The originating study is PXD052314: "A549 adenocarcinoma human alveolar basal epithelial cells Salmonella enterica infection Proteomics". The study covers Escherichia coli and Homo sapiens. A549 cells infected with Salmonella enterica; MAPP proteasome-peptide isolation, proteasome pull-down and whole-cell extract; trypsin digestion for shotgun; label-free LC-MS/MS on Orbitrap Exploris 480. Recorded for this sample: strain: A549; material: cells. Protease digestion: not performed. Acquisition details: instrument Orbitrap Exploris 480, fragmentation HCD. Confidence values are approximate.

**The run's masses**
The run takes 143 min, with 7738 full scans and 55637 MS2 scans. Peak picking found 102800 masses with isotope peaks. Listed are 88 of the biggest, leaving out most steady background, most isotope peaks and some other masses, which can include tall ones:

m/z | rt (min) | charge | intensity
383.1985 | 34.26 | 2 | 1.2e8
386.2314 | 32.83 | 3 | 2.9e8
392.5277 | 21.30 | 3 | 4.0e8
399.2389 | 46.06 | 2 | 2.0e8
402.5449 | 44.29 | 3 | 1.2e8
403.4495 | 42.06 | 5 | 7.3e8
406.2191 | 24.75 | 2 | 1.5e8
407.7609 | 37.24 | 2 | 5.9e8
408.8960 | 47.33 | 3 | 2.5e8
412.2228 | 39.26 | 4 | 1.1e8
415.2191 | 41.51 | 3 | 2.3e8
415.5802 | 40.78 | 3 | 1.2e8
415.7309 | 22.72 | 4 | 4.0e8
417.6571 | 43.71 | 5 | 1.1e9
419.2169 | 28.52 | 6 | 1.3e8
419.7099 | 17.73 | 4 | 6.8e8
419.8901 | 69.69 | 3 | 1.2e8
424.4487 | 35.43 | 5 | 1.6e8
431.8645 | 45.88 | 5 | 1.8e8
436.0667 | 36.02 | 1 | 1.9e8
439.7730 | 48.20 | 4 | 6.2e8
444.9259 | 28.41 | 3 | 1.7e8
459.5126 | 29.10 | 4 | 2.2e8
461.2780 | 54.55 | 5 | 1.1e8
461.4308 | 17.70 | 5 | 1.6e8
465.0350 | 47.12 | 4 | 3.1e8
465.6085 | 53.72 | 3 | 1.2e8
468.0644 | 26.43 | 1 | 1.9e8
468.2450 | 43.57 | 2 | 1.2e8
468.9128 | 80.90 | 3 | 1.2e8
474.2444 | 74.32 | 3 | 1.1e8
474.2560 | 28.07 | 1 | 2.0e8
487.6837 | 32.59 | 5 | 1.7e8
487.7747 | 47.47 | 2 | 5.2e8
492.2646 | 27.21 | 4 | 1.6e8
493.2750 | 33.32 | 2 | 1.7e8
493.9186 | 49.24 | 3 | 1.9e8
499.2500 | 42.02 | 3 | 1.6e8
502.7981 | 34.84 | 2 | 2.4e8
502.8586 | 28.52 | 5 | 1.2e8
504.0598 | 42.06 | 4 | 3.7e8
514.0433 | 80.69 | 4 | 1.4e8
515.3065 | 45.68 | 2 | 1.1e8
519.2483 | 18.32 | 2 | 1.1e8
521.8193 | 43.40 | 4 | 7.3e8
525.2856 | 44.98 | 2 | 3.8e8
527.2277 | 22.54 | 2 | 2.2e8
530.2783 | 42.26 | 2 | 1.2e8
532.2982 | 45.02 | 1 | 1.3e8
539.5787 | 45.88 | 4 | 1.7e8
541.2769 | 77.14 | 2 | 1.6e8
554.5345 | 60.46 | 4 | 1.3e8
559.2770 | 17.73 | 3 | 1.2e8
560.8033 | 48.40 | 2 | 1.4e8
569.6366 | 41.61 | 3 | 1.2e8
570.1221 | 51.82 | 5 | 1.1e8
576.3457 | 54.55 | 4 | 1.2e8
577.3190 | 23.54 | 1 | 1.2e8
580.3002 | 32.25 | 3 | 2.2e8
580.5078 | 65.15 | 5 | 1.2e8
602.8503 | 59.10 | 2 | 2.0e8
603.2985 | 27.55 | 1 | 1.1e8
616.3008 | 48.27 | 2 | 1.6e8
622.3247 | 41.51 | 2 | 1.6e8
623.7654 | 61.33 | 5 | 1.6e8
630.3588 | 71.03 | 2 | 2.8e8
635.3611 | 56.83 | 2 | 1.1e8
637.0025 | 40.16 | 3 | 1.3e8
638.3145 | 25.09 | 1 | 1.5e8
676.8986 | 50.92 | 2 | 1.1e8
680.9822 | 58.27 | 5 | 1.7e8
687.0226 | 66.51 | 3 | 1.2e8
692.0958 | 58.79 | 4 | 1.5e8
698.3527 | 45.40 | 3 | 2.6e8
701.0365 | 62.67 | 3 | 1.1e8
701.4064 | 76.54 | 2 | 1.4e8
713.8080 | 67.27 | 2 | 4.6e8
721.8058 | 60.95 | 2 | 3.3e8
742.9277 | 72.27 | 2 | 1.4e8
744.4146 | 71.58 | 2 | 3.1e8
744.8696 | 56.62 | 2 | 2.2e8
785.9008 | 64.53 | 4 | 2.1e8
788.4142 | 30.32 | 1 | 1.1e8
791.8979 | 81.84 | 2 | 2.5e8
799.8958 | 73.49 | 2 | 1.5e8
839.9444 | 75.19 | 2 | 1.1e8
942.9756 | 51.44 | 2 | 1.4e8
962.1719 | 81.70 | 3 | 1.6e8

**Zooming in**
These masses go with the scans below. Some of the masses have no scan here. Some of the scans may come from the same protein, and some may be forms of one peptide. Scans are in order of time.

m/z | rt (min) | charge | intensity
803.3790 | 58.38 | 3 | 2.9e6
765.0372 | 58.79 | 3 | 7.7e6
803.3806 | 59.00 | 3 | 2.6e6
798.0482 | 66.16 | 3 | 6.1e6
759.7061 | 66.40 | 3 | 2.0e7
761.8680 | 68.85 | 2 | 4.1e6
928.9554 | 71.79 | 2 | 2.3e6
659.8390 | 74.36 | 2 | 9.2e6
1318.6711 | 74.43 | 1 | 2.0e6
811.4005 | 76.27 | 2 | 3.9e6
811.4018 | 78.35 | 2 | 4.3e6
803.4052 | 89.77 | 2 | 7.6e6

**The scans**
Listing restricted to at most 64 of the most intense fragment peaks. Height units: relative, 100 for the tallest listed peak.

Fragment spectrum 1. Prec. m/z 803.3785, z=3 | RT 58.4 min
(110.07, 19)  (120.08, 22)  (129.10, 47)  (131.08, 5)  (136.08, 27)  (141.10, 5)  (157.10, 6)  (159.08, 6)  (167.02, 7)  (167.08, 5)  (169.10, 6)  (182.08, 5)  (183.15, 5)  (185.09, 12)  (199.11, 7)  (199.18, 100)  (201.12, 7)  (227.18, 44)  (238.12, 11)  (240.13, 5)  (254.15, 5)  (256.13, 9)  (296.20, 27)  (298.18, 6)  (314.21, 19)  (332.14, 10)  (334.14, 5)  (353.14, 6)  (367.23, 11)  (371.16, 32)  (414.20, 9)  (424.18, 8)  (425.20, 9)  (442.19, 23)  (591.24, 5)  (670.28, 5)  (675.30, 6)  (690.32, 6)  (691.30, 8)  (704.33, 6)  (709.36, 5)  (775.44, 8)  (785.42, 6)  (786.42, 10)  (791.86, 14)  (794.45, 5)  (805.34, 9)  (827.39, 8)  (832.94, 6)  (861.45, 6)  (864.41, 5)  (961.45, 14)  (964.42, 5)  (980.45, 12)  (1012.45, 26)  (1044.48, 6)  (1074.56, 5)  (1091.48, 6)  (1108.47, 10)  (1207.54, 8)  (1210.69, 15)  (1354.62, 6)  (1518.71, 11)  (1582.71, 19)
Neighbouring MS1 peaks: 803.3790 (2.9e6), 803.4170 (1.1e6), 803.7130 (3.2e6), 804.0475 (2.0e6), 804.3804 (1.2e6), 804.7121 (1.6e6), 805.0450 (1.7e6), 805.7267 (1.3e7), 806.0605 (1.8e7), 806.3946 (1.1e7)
Identified fragments: 425.20 = y3, 691.30 = y5, 805.34 = y6, 961.45 = y8, 1108.47 = y9, 1207.54 = y10, 1354.62 = y11, 1582.71 = y13, 791.86 = y13 2+, 1012.45 = y18 2+, 1091.48 = y20 2+, 227.18 = b2, 314.21 = b3, 1044.48 = y9-CH4SO, 1518.71 = y13-CH4SO, 980.45 = y18-CH4SO 2+, 296.20 = b3-H2O, 367.23 = b4-H2O, 199.18 = a2, 129.10 = int(GV-CO), 131.08 = int(SA-CO), 141.10 = int(AP-CO), 157.10 = int(GV), 159.08 = int(SA), 167.08 = int(PS-H2O), 169.10 = int(AP), 185.09 = int(PS), 201.12 = int(IS), 238.12 = int(SAP-H2O), 256.13 = int(SAP), 371.16 = int(PSAD), 442.19 = int(PSADA), 110.07 = immonium H, 120.08 = immonium F, 136.08 = immonium Y
Ranking:
1) IISAPSADAPMFVM[Oxidation]GVNHEKYD [almost certain, 99%]
Protein: Glyceraldehyde-3-phosphate dehydrogenase (GAPDH, P04406)

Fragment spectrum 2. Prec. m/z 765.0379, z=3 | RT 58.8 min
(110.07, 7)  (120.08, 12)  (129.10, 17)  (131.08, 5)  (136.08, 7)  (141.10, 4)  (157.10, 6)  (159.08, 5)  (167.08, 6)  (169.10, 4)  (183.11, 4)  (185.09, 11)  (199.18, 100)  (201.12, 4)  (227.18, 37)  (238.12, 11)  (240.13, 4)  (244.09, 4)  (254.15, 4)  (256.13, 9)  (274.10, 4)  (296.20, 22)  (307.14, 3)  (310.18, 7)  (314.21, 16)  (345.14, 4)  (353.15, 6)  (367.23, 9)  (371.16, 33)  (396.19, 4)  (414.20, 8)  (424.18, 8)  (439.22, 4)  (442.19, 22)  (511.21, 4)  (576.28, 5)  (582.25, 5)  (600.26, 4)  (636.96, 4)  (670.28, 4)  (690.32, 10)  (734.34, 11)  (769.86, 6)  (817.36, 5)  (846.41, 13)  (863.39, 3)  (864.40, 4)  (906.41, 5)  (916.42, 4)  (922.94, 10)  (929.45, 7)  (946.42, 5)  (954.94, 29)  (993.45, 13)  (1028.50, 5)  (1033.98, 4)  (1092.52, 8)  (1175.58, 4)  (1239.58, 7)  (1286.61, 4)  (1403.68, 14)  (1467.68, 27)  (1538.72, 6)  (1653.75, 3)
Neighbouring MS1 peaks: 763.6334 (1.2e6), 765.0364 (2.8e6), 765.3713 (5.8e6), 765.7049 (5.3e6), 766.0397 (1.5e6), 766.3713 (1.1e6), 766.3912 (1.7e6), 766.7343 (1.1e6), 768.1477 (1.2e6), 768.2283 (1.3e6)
Relative to scan 1, the neutral mass is about 115.02 Da lighter. The peaks in common include scan 1's b2 and b3. Shifted by that mass: that scan's y3 to 310.18 (y2 here), y5 to 576.28 (y4 here), y6 to 690.32 (y5 here), y8 to 846.41 (y7 here), y9 to 993.45 (y8 here).
Identified fragments: 310.18 = y2, 439.22 = y3, 576.28 = y4, 690.32 = y5, 846.41 = y7, 993.45 = y8, 1092.52 = y9, 1239.58 = y10, 1467.68 = y12, 734.34 = y12 2+, 1538.72 = y13, 769.86 = y13 2+, 1653.75 = y14, 906.41 = y16 2+, 954.94 = y17 2+, 1033.98 = y19 2+, 227.18 = b2, 314.21 = b3, 929.45 = y8-CH4SO, 1175.58 = y10-CH4SO, 1403.68 = y12-CH4SO, 922.94 = y17-CH4SO 2+, 946.42 = y17-NH3 2+, 296.20 = b3-H2O, 367.23 = b4-H2O, 199.18 = a2, 129.10 = int(GV-CO), 131.08 = int(SA-CO), 141.10 = int(AP-CO), 157.10 = int(GV), 159.08 = int(SA), 167.08 = int(PS-H2O), 169.10 = int(AP), 183.11 = int(IS-H2O), 185.09 = int(PS), 201.12 = int(IS), 238.12 = int(SAP-H2O), 256.13 = int(SAP), 274.10 = int(SAD), 345.14 = int(SADA), 371.16 = int(PSAD), 442.19 = int(PSADA), 110.07 = immonium H, 120.08 = immonium F, 136.08 = immonium Y
Ranking:
1) IISAPSADAPMFVM[Oxidation]GVNHEKY [almost certain, 99%]
Protein: Glyceraldehyde-3-phosphate dehydrogenase (GAPDH, P04406)

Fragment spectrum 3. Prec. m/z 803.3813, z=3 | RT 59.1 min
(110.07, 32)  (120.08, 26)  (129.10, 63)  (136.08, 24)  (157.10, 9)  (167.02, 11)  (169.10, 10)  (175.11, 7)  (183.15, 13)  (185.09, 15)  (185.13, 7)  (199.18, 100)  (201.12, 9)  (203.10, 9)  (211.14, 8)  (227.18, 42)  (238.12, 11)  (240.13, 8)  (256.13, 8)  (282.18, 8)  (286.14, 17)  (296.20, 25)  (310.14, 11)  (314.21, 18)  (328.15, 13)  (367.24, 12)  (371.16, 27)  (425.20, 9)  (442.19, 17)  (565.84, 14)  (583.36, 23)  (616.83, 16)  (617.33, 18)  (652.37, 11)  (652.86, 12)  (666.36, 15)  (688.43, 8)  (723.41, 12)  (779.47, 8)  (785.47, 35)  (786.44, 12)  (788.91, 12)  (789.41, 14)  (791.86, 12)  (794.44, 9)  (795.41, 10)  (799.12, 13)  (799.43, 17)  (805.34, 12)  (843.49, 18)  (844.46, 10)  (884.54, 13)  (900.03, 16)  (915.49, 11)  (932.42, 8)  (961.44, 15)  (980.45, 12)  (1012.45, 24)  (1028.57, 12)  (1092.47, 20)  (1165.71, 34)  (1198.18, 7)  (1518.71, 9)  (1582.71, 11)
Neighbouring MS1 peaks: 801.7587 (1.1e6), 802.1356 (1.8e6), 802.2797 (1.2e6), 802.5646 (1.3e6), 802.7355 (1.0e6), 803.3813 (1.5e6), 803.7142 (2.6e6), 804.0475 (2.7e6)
The same precursor as scan 1. A modification may sit on another residue here, which would move the fragments between the two sites. Recurring here: scan 1's b2, b3, y3, y6, y8, y13, y13 2+ and y18 2+.
Identified fragments: 425.20 = y3, 805.34 = y6, 961.44 = y8, 1092.47 = y9, 1582.71 = y13, 791.86 = y13 2+, 1012.45 = y18 2+, 227.18 = b2, 314.21 = b3, 1518.71 = y13-CH4SO, 980.45 = y18-CH4SO 2+, 296.20 = b3-H2O, 367.24 = b4-H2O, 199.18 = a2, 238.12 = int(SAP-H2O), 256.13 = int(SAP), 371.16 = int(PSAD), 442.19 = int(PSADA), 110.07 = immonium H, 120.08 = immonium F, 136.08 = immonium Y
Ranking:
1) IISAPSADAPM[Oxidation]FVMGVNHEKYD [highly likely, 85%]
2) IISAPSADAPMFVM[Oxidation]GVNHEKYD [less likely, 5%]
Same sequence; the site is what is uncertain.
Protein: Glyceraldehyde-3-phosphate dehydrogenase (GAPDH, P04406)

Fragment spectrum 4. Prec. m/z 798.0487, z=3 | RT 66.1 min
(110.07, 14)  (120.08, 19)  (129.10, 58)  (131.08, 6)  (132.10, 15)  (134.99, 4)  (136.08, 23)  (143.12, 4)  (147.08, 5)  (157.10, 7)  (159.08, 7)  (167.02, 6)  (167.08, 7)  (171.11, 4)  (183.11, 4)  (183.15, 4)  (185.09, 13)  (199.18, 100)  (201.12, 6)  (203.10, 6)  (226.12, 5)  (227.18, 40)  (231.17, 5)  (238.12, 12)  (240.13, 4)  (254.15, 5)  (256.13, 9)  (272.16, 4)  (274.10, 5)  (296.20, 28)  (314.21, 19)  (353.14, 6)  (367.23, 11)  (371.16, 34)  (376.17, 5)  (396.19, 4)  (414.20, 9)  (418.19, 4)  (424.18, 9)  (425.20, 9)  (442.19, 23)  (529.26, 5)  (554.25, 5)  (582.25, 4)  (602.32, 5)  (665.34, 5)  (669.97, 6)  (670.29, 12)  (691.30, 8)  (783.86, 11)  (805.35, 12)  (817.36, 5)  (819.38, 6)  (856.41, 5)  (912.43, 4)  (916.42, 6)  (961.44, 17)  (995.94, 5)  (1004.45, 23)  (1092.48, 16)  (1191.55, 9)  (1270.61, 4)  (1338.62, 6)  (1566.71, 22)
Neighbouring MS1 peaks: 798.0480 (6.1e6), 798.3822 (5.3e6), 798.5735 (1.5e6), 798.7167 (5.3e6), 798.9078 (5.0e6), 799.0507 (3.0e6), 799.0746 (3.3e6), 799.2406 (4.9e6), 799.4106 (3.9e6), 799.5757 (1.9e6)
Against scan 1, this peptide measures about 15.99 Da lighter. Recurring here: that scan's b2, b3, y3, y5, y6 and y8. Shifted by that mass, divided by the ion's charge: scan 1's y9 to 1092.48, y10 to 1191.55, y11 to 1338.62, y13 to 1566.71, y13 2+ to 783.86.
Identified fragments: 425.20 = y3, 554.25 = y4, 691.30 = y5, 805.35 = y6, 961.44 = y8, 1092.48 = y9, 1191.55 = y10, 1338.62 = y11, 1566.71 = y13, 783.86 = y13 2+, 819.38 = y14 2+, 1004.45 = y18 2+, 227.18 = b2, 314.21 = b3, 995.94 = y18-NH3 2+, 296.20 = b3-H2O, 367.23 = b4-H2O, 199.18 = a2, 129.10 = int(GV-CO), 131.08 = int(SA-CO), 157.10 = int(GV), 159.08 = int(SA), 167.08 = int(PS-H2O), 183.11 = int(IS-H2O), 185.09 = int(PS), 201.12 = int(IS), 238.12 = int(SAP-H2O), 254.15 = int(ISA-H2O), 256.13 = int(SAP), 272.16 = int(ISA), 274.10 = int(SAD), 371.16 = int(PSAD), 376.17 = int(PMF), 442.19 = int(PSADA), 110.07 = immonium H, 120.08 = immonium F, 136.08 = immonium Y
Ranking:
1) IISAPSADAPMFVMGVNHEKYD [almost certain, 99%]
Protein: Glyceraldehyde-3-phosphate dehydrogenase (GAPDH, P04406)

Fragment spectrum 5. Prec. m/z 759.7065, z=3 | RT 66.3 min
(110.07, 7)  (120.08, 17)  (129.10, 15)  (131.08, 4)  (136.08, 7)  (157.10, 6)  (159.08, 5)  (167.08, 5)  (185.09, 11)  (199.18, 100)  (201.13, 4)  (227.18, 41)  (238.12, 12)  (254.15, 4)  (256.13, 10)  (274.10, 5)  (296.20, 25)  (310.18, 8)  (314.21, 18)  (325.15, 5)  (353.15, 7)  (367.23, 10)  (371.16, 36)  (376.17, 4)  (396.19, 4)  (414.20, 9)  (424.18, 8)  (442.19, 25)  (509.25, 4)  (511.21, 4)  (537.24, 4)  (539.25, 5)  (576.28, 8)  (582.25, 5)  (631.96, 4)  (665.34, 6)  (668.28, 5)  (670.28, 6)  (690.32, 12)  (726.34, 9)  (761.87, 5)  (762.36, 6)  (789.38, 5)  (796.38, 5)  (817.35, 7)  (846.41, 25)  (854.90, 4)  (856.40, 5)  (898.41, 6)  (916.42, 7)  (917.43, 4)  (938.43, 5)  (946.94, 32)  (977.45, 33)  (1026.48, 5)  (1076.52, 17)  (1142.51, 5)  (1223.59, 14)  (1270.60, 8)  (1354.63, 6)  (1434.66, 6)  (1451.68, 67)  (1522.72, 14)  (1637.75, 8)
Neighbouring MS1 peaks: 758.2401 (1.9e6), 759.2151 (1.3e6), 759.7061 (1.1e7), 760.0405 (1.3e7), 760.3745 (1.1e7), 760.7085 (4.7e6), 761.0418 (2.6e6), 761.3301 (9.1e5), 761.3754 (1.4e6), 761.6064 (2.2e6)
Against scan 2, the neutral mass is about 15.99 Da lighter. Recurring here: scan 2's b2, b3, y2, y4, y5 and y7. Shifted by that mass, divided by the ion's charge: that scan's y8 to 977.45, y9 to 1076.52, y10 to 1223.59, y12 to 1451.68, y12 2+ to 726.34.
Identified fragments: 310.18 = y2, 576.28 = y4, 690.32 = y5, 846.41 = y7, 977.45 = y8, 1076.52 = y9, 1223.59 = y10, 1354.63 = y11, 1451.68 = y12, 726.34 = y12 2+, 1522.72 = y13, 761.87 = y13 2+, 1637.75 = y14, 854.90 = y15 2+, 898.41 = y16 2+, 946.94 = y17 2+, 227.18 = b2, 314.21 = b3, 1434.66 = y12-NH3, 938.43 = y17-NH3 2+, 296.20 = b3-H2O, 367.23 = b4-H2O, 199.18 = a2, 129.10 = int(GV-CO), 131.08 = int(SA-CO), 157.10 = int(GV), 159.08 = int(SA), 167.08 = int(PS-H2O), 185.09 = int(PS), 201.13 = int(IS), 238.12 = int(SAP-H2O), 256.13 = int(SAP), 274.10 = int(SAD), 371.16 = int(PSAD), 376.17 = int(PMF), 442.19 = int(PSADA), 509.25 = int(NHEK), 539.25 = int(PSADAP), 110.07 = immonium H, 120.08 = immonium F, 136.08 = immonium Y, 762.36 = y13 2+ iso1
Ranking:
1) IISAPSADAPMFVMGVNHEKY [almost certain, 99%]
Protein: Glyceraldehyde-3-phosphate dehydrogenase (GAPDH, P04406)

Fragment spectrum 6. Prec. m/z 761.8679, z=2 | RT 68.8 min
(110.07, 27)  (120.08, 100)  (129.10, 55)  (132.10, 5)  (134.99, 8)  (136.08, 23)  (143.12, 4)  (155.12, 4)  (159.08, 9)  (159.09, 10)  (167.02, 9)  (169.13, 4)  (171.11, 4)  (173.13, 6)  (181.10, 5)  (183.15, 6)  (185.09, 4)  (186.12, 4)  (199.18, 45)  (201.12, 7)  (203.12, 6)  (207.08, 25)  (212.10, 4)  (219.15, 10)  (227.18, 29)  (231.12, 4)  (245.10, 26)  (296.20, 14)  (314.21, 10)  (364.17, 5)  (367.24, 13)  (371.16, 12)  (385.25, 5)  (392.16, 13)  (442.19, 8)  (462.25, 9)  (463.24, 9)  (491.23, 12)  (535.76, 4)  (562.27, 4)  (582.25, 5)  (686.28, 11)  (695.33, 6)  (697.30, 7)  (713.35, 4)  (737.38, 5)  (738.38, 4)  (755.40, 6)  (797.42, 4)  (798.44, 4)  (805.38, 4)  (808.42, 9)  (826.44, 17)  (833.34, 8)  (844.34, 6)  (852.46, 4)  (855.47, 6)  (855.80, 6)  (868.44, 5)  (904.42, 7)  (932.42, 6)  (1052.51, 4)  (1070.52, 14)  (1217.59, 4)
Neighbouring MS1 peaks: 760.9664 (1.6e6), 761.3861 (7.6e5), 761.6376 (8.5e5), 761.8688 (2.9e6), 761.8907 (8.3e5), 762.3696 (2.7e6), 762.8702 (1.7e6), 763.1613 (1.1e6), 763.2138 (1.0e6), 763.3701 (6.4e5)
Identified fragments: 207.08 = y2, 227.18 = b2, 314.21 = b3, 385.25 = b4, 755.40 = b8, 826.44 = b9, 1070.52 = b11, 1217.59 = b12, 296.20 = b3-H2O, 367.24 = b4-H2O, 737.38 = b8-H2O, 808.42 = b9-H2O, 1052.51 = b11-H2O, 199.18 = a2, 798.44 = a9, 159.08 = int(SA), 173.13 = int(IS-CO), 185.09 = int(PS), 201.12 = int(IS), 245.10 = int(PM[Oxidation]), 371.16 = int(PSAD), 392.16 = int(PM[Oxidation]F), 442.19 = int(PSADA), 491.23 = int(PM[Oxidation]FV), 120.08 = immonium F
Ranking:
1) IISAPSADAPM[Oxidation]FVMG [almost certain, 99%]
Protein: Glyceraldehyde-3-phosphate dehydrogenase (GAPDH, P04406)

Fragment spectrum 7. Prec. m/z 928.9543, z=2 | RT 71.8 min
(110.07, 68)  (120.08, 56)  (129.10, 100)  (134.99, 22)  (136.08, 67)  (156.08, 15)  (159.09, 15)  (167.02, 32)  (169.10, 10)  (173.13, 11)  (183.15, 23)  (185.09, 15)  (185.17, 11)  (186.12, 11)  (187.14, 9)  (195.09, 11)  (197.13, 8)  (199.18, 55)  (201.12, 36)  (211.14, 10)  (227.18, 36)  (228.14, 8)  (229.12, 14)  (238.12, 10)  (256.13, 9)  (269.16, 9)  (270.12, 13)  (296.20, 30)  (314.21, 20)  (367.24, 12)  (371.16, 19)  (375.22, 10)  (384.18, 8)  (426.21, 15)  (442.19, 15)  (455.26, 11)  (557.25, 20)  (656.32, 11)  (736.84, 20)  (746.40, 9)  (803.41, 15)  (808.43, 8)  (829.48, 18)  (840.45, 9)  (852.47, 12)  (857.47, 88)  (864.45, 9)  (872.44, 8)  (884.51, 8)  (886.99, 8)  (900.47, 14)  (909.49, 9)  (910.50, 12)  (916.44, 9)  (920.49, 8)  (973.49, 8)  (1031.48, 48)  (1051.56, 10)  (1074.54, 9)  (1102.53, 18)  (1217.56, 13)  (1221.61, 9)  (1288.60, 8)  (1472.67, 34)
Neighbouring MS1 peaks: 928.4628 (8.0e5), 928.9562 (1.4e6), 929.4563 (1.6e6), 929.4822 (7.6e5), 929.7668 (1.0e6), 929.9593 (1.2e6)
Relative to scan 5, the neutral mass is about 420.20 Da lighter. The peaks in common include that scan's b2 and b3. Shifted by that mass: that scan's y4 to 156.08 (y1 here), y5 to 270.12 (y2 here), y7 to 426.21 (y4 here), y8 to 557.25 (y5 here), y9 to 656.32 (y6 here).
Identified fragments: 156.08 = y1, 270.12 = y2, 426.21 = y4, 557.25 = y5, 656.32 = y6, 1031.48 = y9, 1102.53 = y10, 1217.56 = y11, 1288.60 = y12, 1472.67 = y14, 736.84 = y14 2+, 227.18 = b2, 314.21 = b3, 296.20 = b3-H2O, 367.24 = b4-H2O, 808.43 = b9-H2O, 199.18 = a2, 238.12 = int(SAP-H2O), 256.13 = int(SAP), 371.16 = int(PSAD), 442.19 = int(PSADA), 110.07 = immonium H, 120.08 = immonium F
Ranking:
1) IISAPSADAPMFVMGVNH [almost certain, 99%]
Protein: Glyceraldehyde-3-phosphate dehydrogenase (GAPDH, P04406)

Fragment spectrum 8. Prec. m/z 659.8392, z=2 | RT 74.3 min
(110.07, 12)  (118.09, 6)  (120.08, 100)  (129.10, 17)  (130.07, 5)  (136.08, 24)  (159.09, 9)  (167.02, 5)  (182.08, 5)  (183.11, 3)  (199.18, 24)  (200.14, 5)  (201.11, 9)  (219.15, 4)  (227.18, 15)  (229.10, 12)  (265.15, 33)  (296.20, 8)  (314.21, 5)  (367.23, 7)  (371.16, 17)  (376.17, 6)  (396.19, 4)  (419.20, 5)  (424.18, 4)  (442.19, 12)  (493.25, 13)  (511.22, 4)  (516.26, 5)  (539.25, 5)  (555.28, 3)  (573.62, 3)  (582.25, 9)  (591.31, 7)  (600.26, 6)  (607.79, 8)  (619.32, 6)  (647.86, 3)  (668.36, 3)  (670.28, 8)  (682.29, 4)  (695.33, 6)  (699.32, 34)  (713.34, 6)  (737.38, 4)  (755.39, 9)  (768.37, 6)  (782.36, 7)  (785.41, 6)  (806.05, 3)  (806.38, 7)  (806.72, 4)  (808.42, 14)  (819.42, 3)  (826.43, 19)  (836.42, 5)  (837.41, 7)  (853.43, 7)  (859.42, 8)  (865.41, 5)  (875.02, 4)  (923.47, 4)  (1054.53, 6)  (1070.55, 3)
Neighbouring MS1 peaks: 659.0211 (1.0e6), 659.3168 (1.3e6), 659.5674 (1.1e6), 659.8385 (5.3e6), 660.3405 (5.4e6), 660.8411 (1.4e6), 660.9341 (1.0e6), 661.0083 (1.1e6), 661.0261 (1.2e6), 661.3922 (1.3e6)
Relative to scan 7, the neutral mass is about 538.23 Da lighter. Recurring here: that scan's b2 and b3. Moved by the same mass: scan 7's y6 to 118.09 (y1 here), y9 to 493.25 (y4 here).
Identified fragments: 118.09 = y1, 265.15 = y2, 396.19 = y3, 493.25 = y4, 227.18 = b2, 314.21 = b3, 755.39 = b8, 826.43 = b9, 923.47 = b10, 1054.53 = b11, 296.20 = b3-H2O, 367.23 = b4-H2O, 737.38 = b8-H2O, 808.42 = b9-H2O, 199.18 = a2, 201.11 = int(PM-CO), 229.10 = int(PM), 371.16 = int(PSAD), 376.17 = int(PMF), 442.19 = int(PSADA), 539.25 = int(PSADAP), 120.08 = immonium F
Ranking:
1) IISAPSADAPMFV [almost certain, 99%]
Protein: Glyceraldehyde-3-phosphate dehydrogenase (GAPDH, P04406)

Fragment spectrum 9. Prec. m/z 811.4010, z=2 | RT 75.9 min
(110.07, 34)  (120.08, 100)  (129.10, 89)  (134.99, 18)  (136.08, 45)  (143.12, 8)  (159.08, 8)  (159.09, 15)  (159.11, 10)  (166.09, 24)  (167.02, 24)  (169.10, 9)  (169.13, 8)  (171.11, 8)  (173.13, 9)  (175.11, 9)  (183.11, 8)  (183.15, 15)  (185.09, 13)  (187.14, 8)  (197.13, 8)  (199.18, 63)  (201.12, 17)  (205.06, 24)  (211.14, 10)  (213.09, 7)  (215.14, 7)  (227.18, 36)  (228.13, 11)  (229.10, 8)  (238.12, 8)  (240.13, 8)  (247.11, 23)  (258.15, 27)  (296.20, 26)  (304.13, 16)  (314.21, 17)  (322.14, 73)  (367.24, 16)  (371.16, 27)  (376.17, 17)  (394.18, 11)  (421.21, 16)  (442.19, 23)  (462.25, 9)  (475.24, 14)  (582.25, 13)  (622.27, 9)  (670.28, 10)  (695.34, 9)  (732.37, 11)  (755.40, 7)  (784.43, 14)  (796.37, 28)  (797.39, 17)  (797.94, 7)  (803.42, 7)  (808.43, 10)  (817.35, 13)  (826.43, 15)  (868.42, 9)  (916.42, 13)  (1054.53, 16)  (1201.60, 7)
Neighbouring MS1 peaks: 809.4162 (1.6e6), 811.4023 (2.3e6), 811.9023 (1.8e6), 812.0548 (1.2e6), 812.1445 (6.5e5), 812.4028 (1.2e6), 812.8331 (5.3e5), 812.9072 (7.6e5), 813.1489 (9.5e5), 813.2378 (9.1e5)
Against scan 6, the neutral mass is about 99.07 Da heavier. Recurring here: that scan's b2, b3, b8 and b9.
Identified fragments: 175.11 = y2, 322.14 = y3, 421.21 = y4, 796.37 = y7, 227.18 = b2, 314.21 = b3, 755.40 = b8, 826.43 = b9, 1054.53 = b11, 1201.60 = b12, 258.15 = y3-CH4SO, 304.13 = y3-H2O, 732.37 = y7-CH4SO, 296.20 = b3-H2O, 367.24 = b4-H2O, 808.43 = b9-H2O, 199.18 = a2, 371.16 = int(PSAD), 376.17 = int(PMF), 394.18 = int(FVM[Oxidation]), 442.19 = int(PSADA), 475.24 = int(PMFV), 120.08 = immonium F
Ranking:
1) IISAPSADAPMFVM[Oxidation]GV [almost certain, 99%]
Protein: Glyceraldehyde-3-phosphate dehydrogenase (GAPDH, P04406)

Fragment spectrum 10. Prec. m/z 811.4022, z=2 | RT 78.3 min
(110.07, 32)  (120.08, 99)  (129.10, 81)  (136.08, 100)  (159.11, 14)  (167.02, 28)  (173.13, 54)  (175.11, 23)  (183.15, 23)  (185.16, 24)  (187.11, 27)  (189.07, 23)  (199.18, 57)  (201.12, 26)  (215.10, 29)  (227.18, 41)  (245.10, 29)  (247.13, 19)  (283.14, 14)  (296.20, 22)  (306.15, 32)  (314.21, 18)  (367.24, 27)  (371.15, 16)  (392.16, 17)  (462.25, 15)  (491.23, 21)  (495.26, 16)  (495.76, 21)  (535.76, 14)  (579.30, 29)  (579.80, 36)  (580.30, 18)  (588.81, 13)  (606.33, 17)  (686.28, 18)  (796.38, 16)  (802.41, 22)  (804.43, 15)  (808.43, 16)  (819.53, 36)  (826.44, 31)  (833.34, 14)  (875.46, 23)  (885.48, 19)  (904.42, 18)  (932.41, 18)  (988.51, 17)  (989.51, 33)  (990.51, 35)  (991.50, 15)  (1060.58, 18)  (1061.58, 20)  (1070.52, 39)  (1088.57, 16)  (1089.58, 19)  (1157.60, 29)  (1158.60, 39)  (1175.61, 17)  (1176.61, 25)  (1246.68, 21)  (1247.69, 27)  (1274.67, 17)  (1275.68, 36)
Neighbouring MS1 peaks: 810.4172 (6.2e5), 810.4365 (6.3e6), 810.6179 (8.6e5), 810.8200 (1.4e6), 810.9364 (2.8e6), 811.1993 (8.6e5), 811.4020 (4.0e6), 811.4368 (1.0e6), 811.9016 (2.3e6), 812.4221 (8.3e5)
Same precursor as scan 9, but 2 min later. A modification may sit on another residue here, which would move the fragments between the two sites. Recurring here: that scan's b2, b3, b9, y2 and y7.
Identified fragments: 175.11 = y2, 306.15 = y3, 796.38 = y7, 227.18 = b2, 314.21 = b3, 826.44 = b9, 1070.52 = b11, 296.20 = b3-H2O, 367.24 = b4-H2O, 808.43 = b9-H2O, 199.18 = a2, 371.15 = int(PSAD), 392.16 = int(PM[Oxidation]F), 491.23 = int(PM[Oxidation]FV), 120.08 = immonium F
Ranking:
1) IISAPSADAPM[Oxidation]FVMGV [highly likely, 90%]
Protein: Glyceraldehyde-3-phosphate dehydrogenase (GAPDH, P04406)

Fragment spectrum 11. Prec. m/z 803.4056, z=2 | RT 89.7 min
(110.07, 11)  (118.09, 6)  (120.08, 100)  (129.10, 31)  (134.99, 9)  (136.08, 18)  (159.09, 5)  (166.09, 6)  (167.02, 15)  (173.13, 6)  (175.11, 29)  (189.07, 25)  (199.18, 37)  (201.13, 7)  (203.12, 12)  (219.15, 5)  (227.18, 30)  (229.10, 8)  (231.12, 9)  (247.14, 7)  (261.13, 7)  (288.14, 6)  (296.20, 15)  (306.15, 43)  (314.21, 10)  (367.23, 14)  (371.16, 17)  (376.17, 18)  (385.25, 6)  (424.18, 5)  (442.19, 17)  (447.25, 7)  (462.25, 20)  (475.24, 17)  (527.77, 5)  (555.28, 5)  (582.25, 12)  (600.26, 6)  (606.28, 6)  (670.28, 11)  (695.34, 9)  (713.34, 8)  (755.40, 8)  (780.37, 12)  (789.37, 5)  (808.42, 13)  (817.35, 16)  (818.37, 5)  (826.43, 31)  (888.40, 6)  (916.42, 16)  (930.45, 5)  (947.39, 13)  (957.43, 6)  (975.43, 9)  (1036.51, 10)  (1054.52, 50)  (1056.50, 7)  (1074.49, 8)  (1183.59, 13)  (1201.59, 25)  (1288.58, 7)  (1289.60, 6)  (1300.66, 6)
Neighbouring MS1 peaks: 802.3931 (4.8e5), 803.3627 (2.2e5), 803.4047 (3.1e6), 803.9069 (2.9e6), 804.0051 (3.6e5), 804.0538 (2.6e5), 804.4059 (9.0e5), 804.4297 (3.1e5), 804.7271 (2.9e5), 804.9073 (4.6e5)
Against scan 9, the neutral mass is about 15.99 Da lighter. The peaks in common include that scan's b2, b3, b8, b9, b11, b12 and y2. Shifted by that mass: that scan's y3 to 306.15, y7 to 780.37.
Identified fragments: 118.09 = y1, 175.11 = y2, 306.15 = y3, 780.37 = y7, 227.18 = b2, 314.21 = b3, 385.25 = b4, 755.40 = b8, 826.43 = b9, 1054.52 = b11, 1201.59 = b12, 1300.66 = b13, 288.14 = y3-H2O, 296.20 = b3-H2O, 367.23 = b4-H2O, 808.42 = b9-H2O, 1036.51 = b11-H2O, 1183.59 = b12-H2O, 199.18 = a2, 173.13 = int(IS-CO), 189.07 = int(MG), 201.13 = int(IS), 203.12 = int(VM-CO), 219.15 = int(FV-CO), 231.12 = int(VM), 247.14 = int(FV), 371.16 = int(PSAD), 376.17 = int(PMF), 442.19 = int(PSADA), 475.24 = int(PMFV), 606.28 = int(PMFVM), 120.08 = immonium F
Ranking:
1) IISAPSADAPMFVMGV [almost certain, 99%]
Protein: Glyceraldehyde-3-phosphate dehydrogenase (GAPDH, P04406)

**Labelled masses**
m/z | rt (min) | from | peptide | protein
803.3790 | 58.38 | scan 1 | IISAPSADAPMFVM[Oxidation]GVNHEKYD | GAPDH
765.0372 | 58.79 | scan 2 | IISAPSADAPMFVM[Oxidation]GVNHEKY | GAPDH
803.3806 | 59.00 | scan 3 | IISAPSADAPM[Oxidation]FVMGVNHEKYD (site uncertain) | GAPDH
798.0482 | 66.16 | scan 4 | IISAPSADAPMFVMGVNHEKYD | GAPDH
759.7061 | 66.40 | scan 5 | IISAPSADAPMFVMGVNHEKY | GAPDH
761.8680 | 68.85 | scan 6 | IISAPSADAPM[Oxidation]FVMG | GAPDH
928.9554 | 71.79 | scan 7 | IISAPSADAPMFVMGVNH | GAPDH
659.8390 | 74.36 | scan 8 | IISAPSADAPMFV | GAPDH
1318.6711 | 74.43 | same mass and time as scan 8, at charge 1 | IISAPSADAPMFV | GAPDH
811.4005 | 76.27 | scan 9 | IISAPSADAPMFVM[Oxidation]GV | GAPDH
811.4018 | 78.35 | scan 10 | IISAPSADAPM[Oxidation]FVMGV | GAPDH
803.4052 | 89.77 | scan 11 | IISAPSADAPMFVMGV | GAPDH

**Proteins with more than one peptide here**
- Scans 1, 2, 3, 4, 5, 6, 7, 8, 9, 10 and 11: 6 peptides of Glyceraldehyde-3-phosphate dehydrogenase (GAPDH, P04406). These scans cover residues 120-141 of its 335 residues.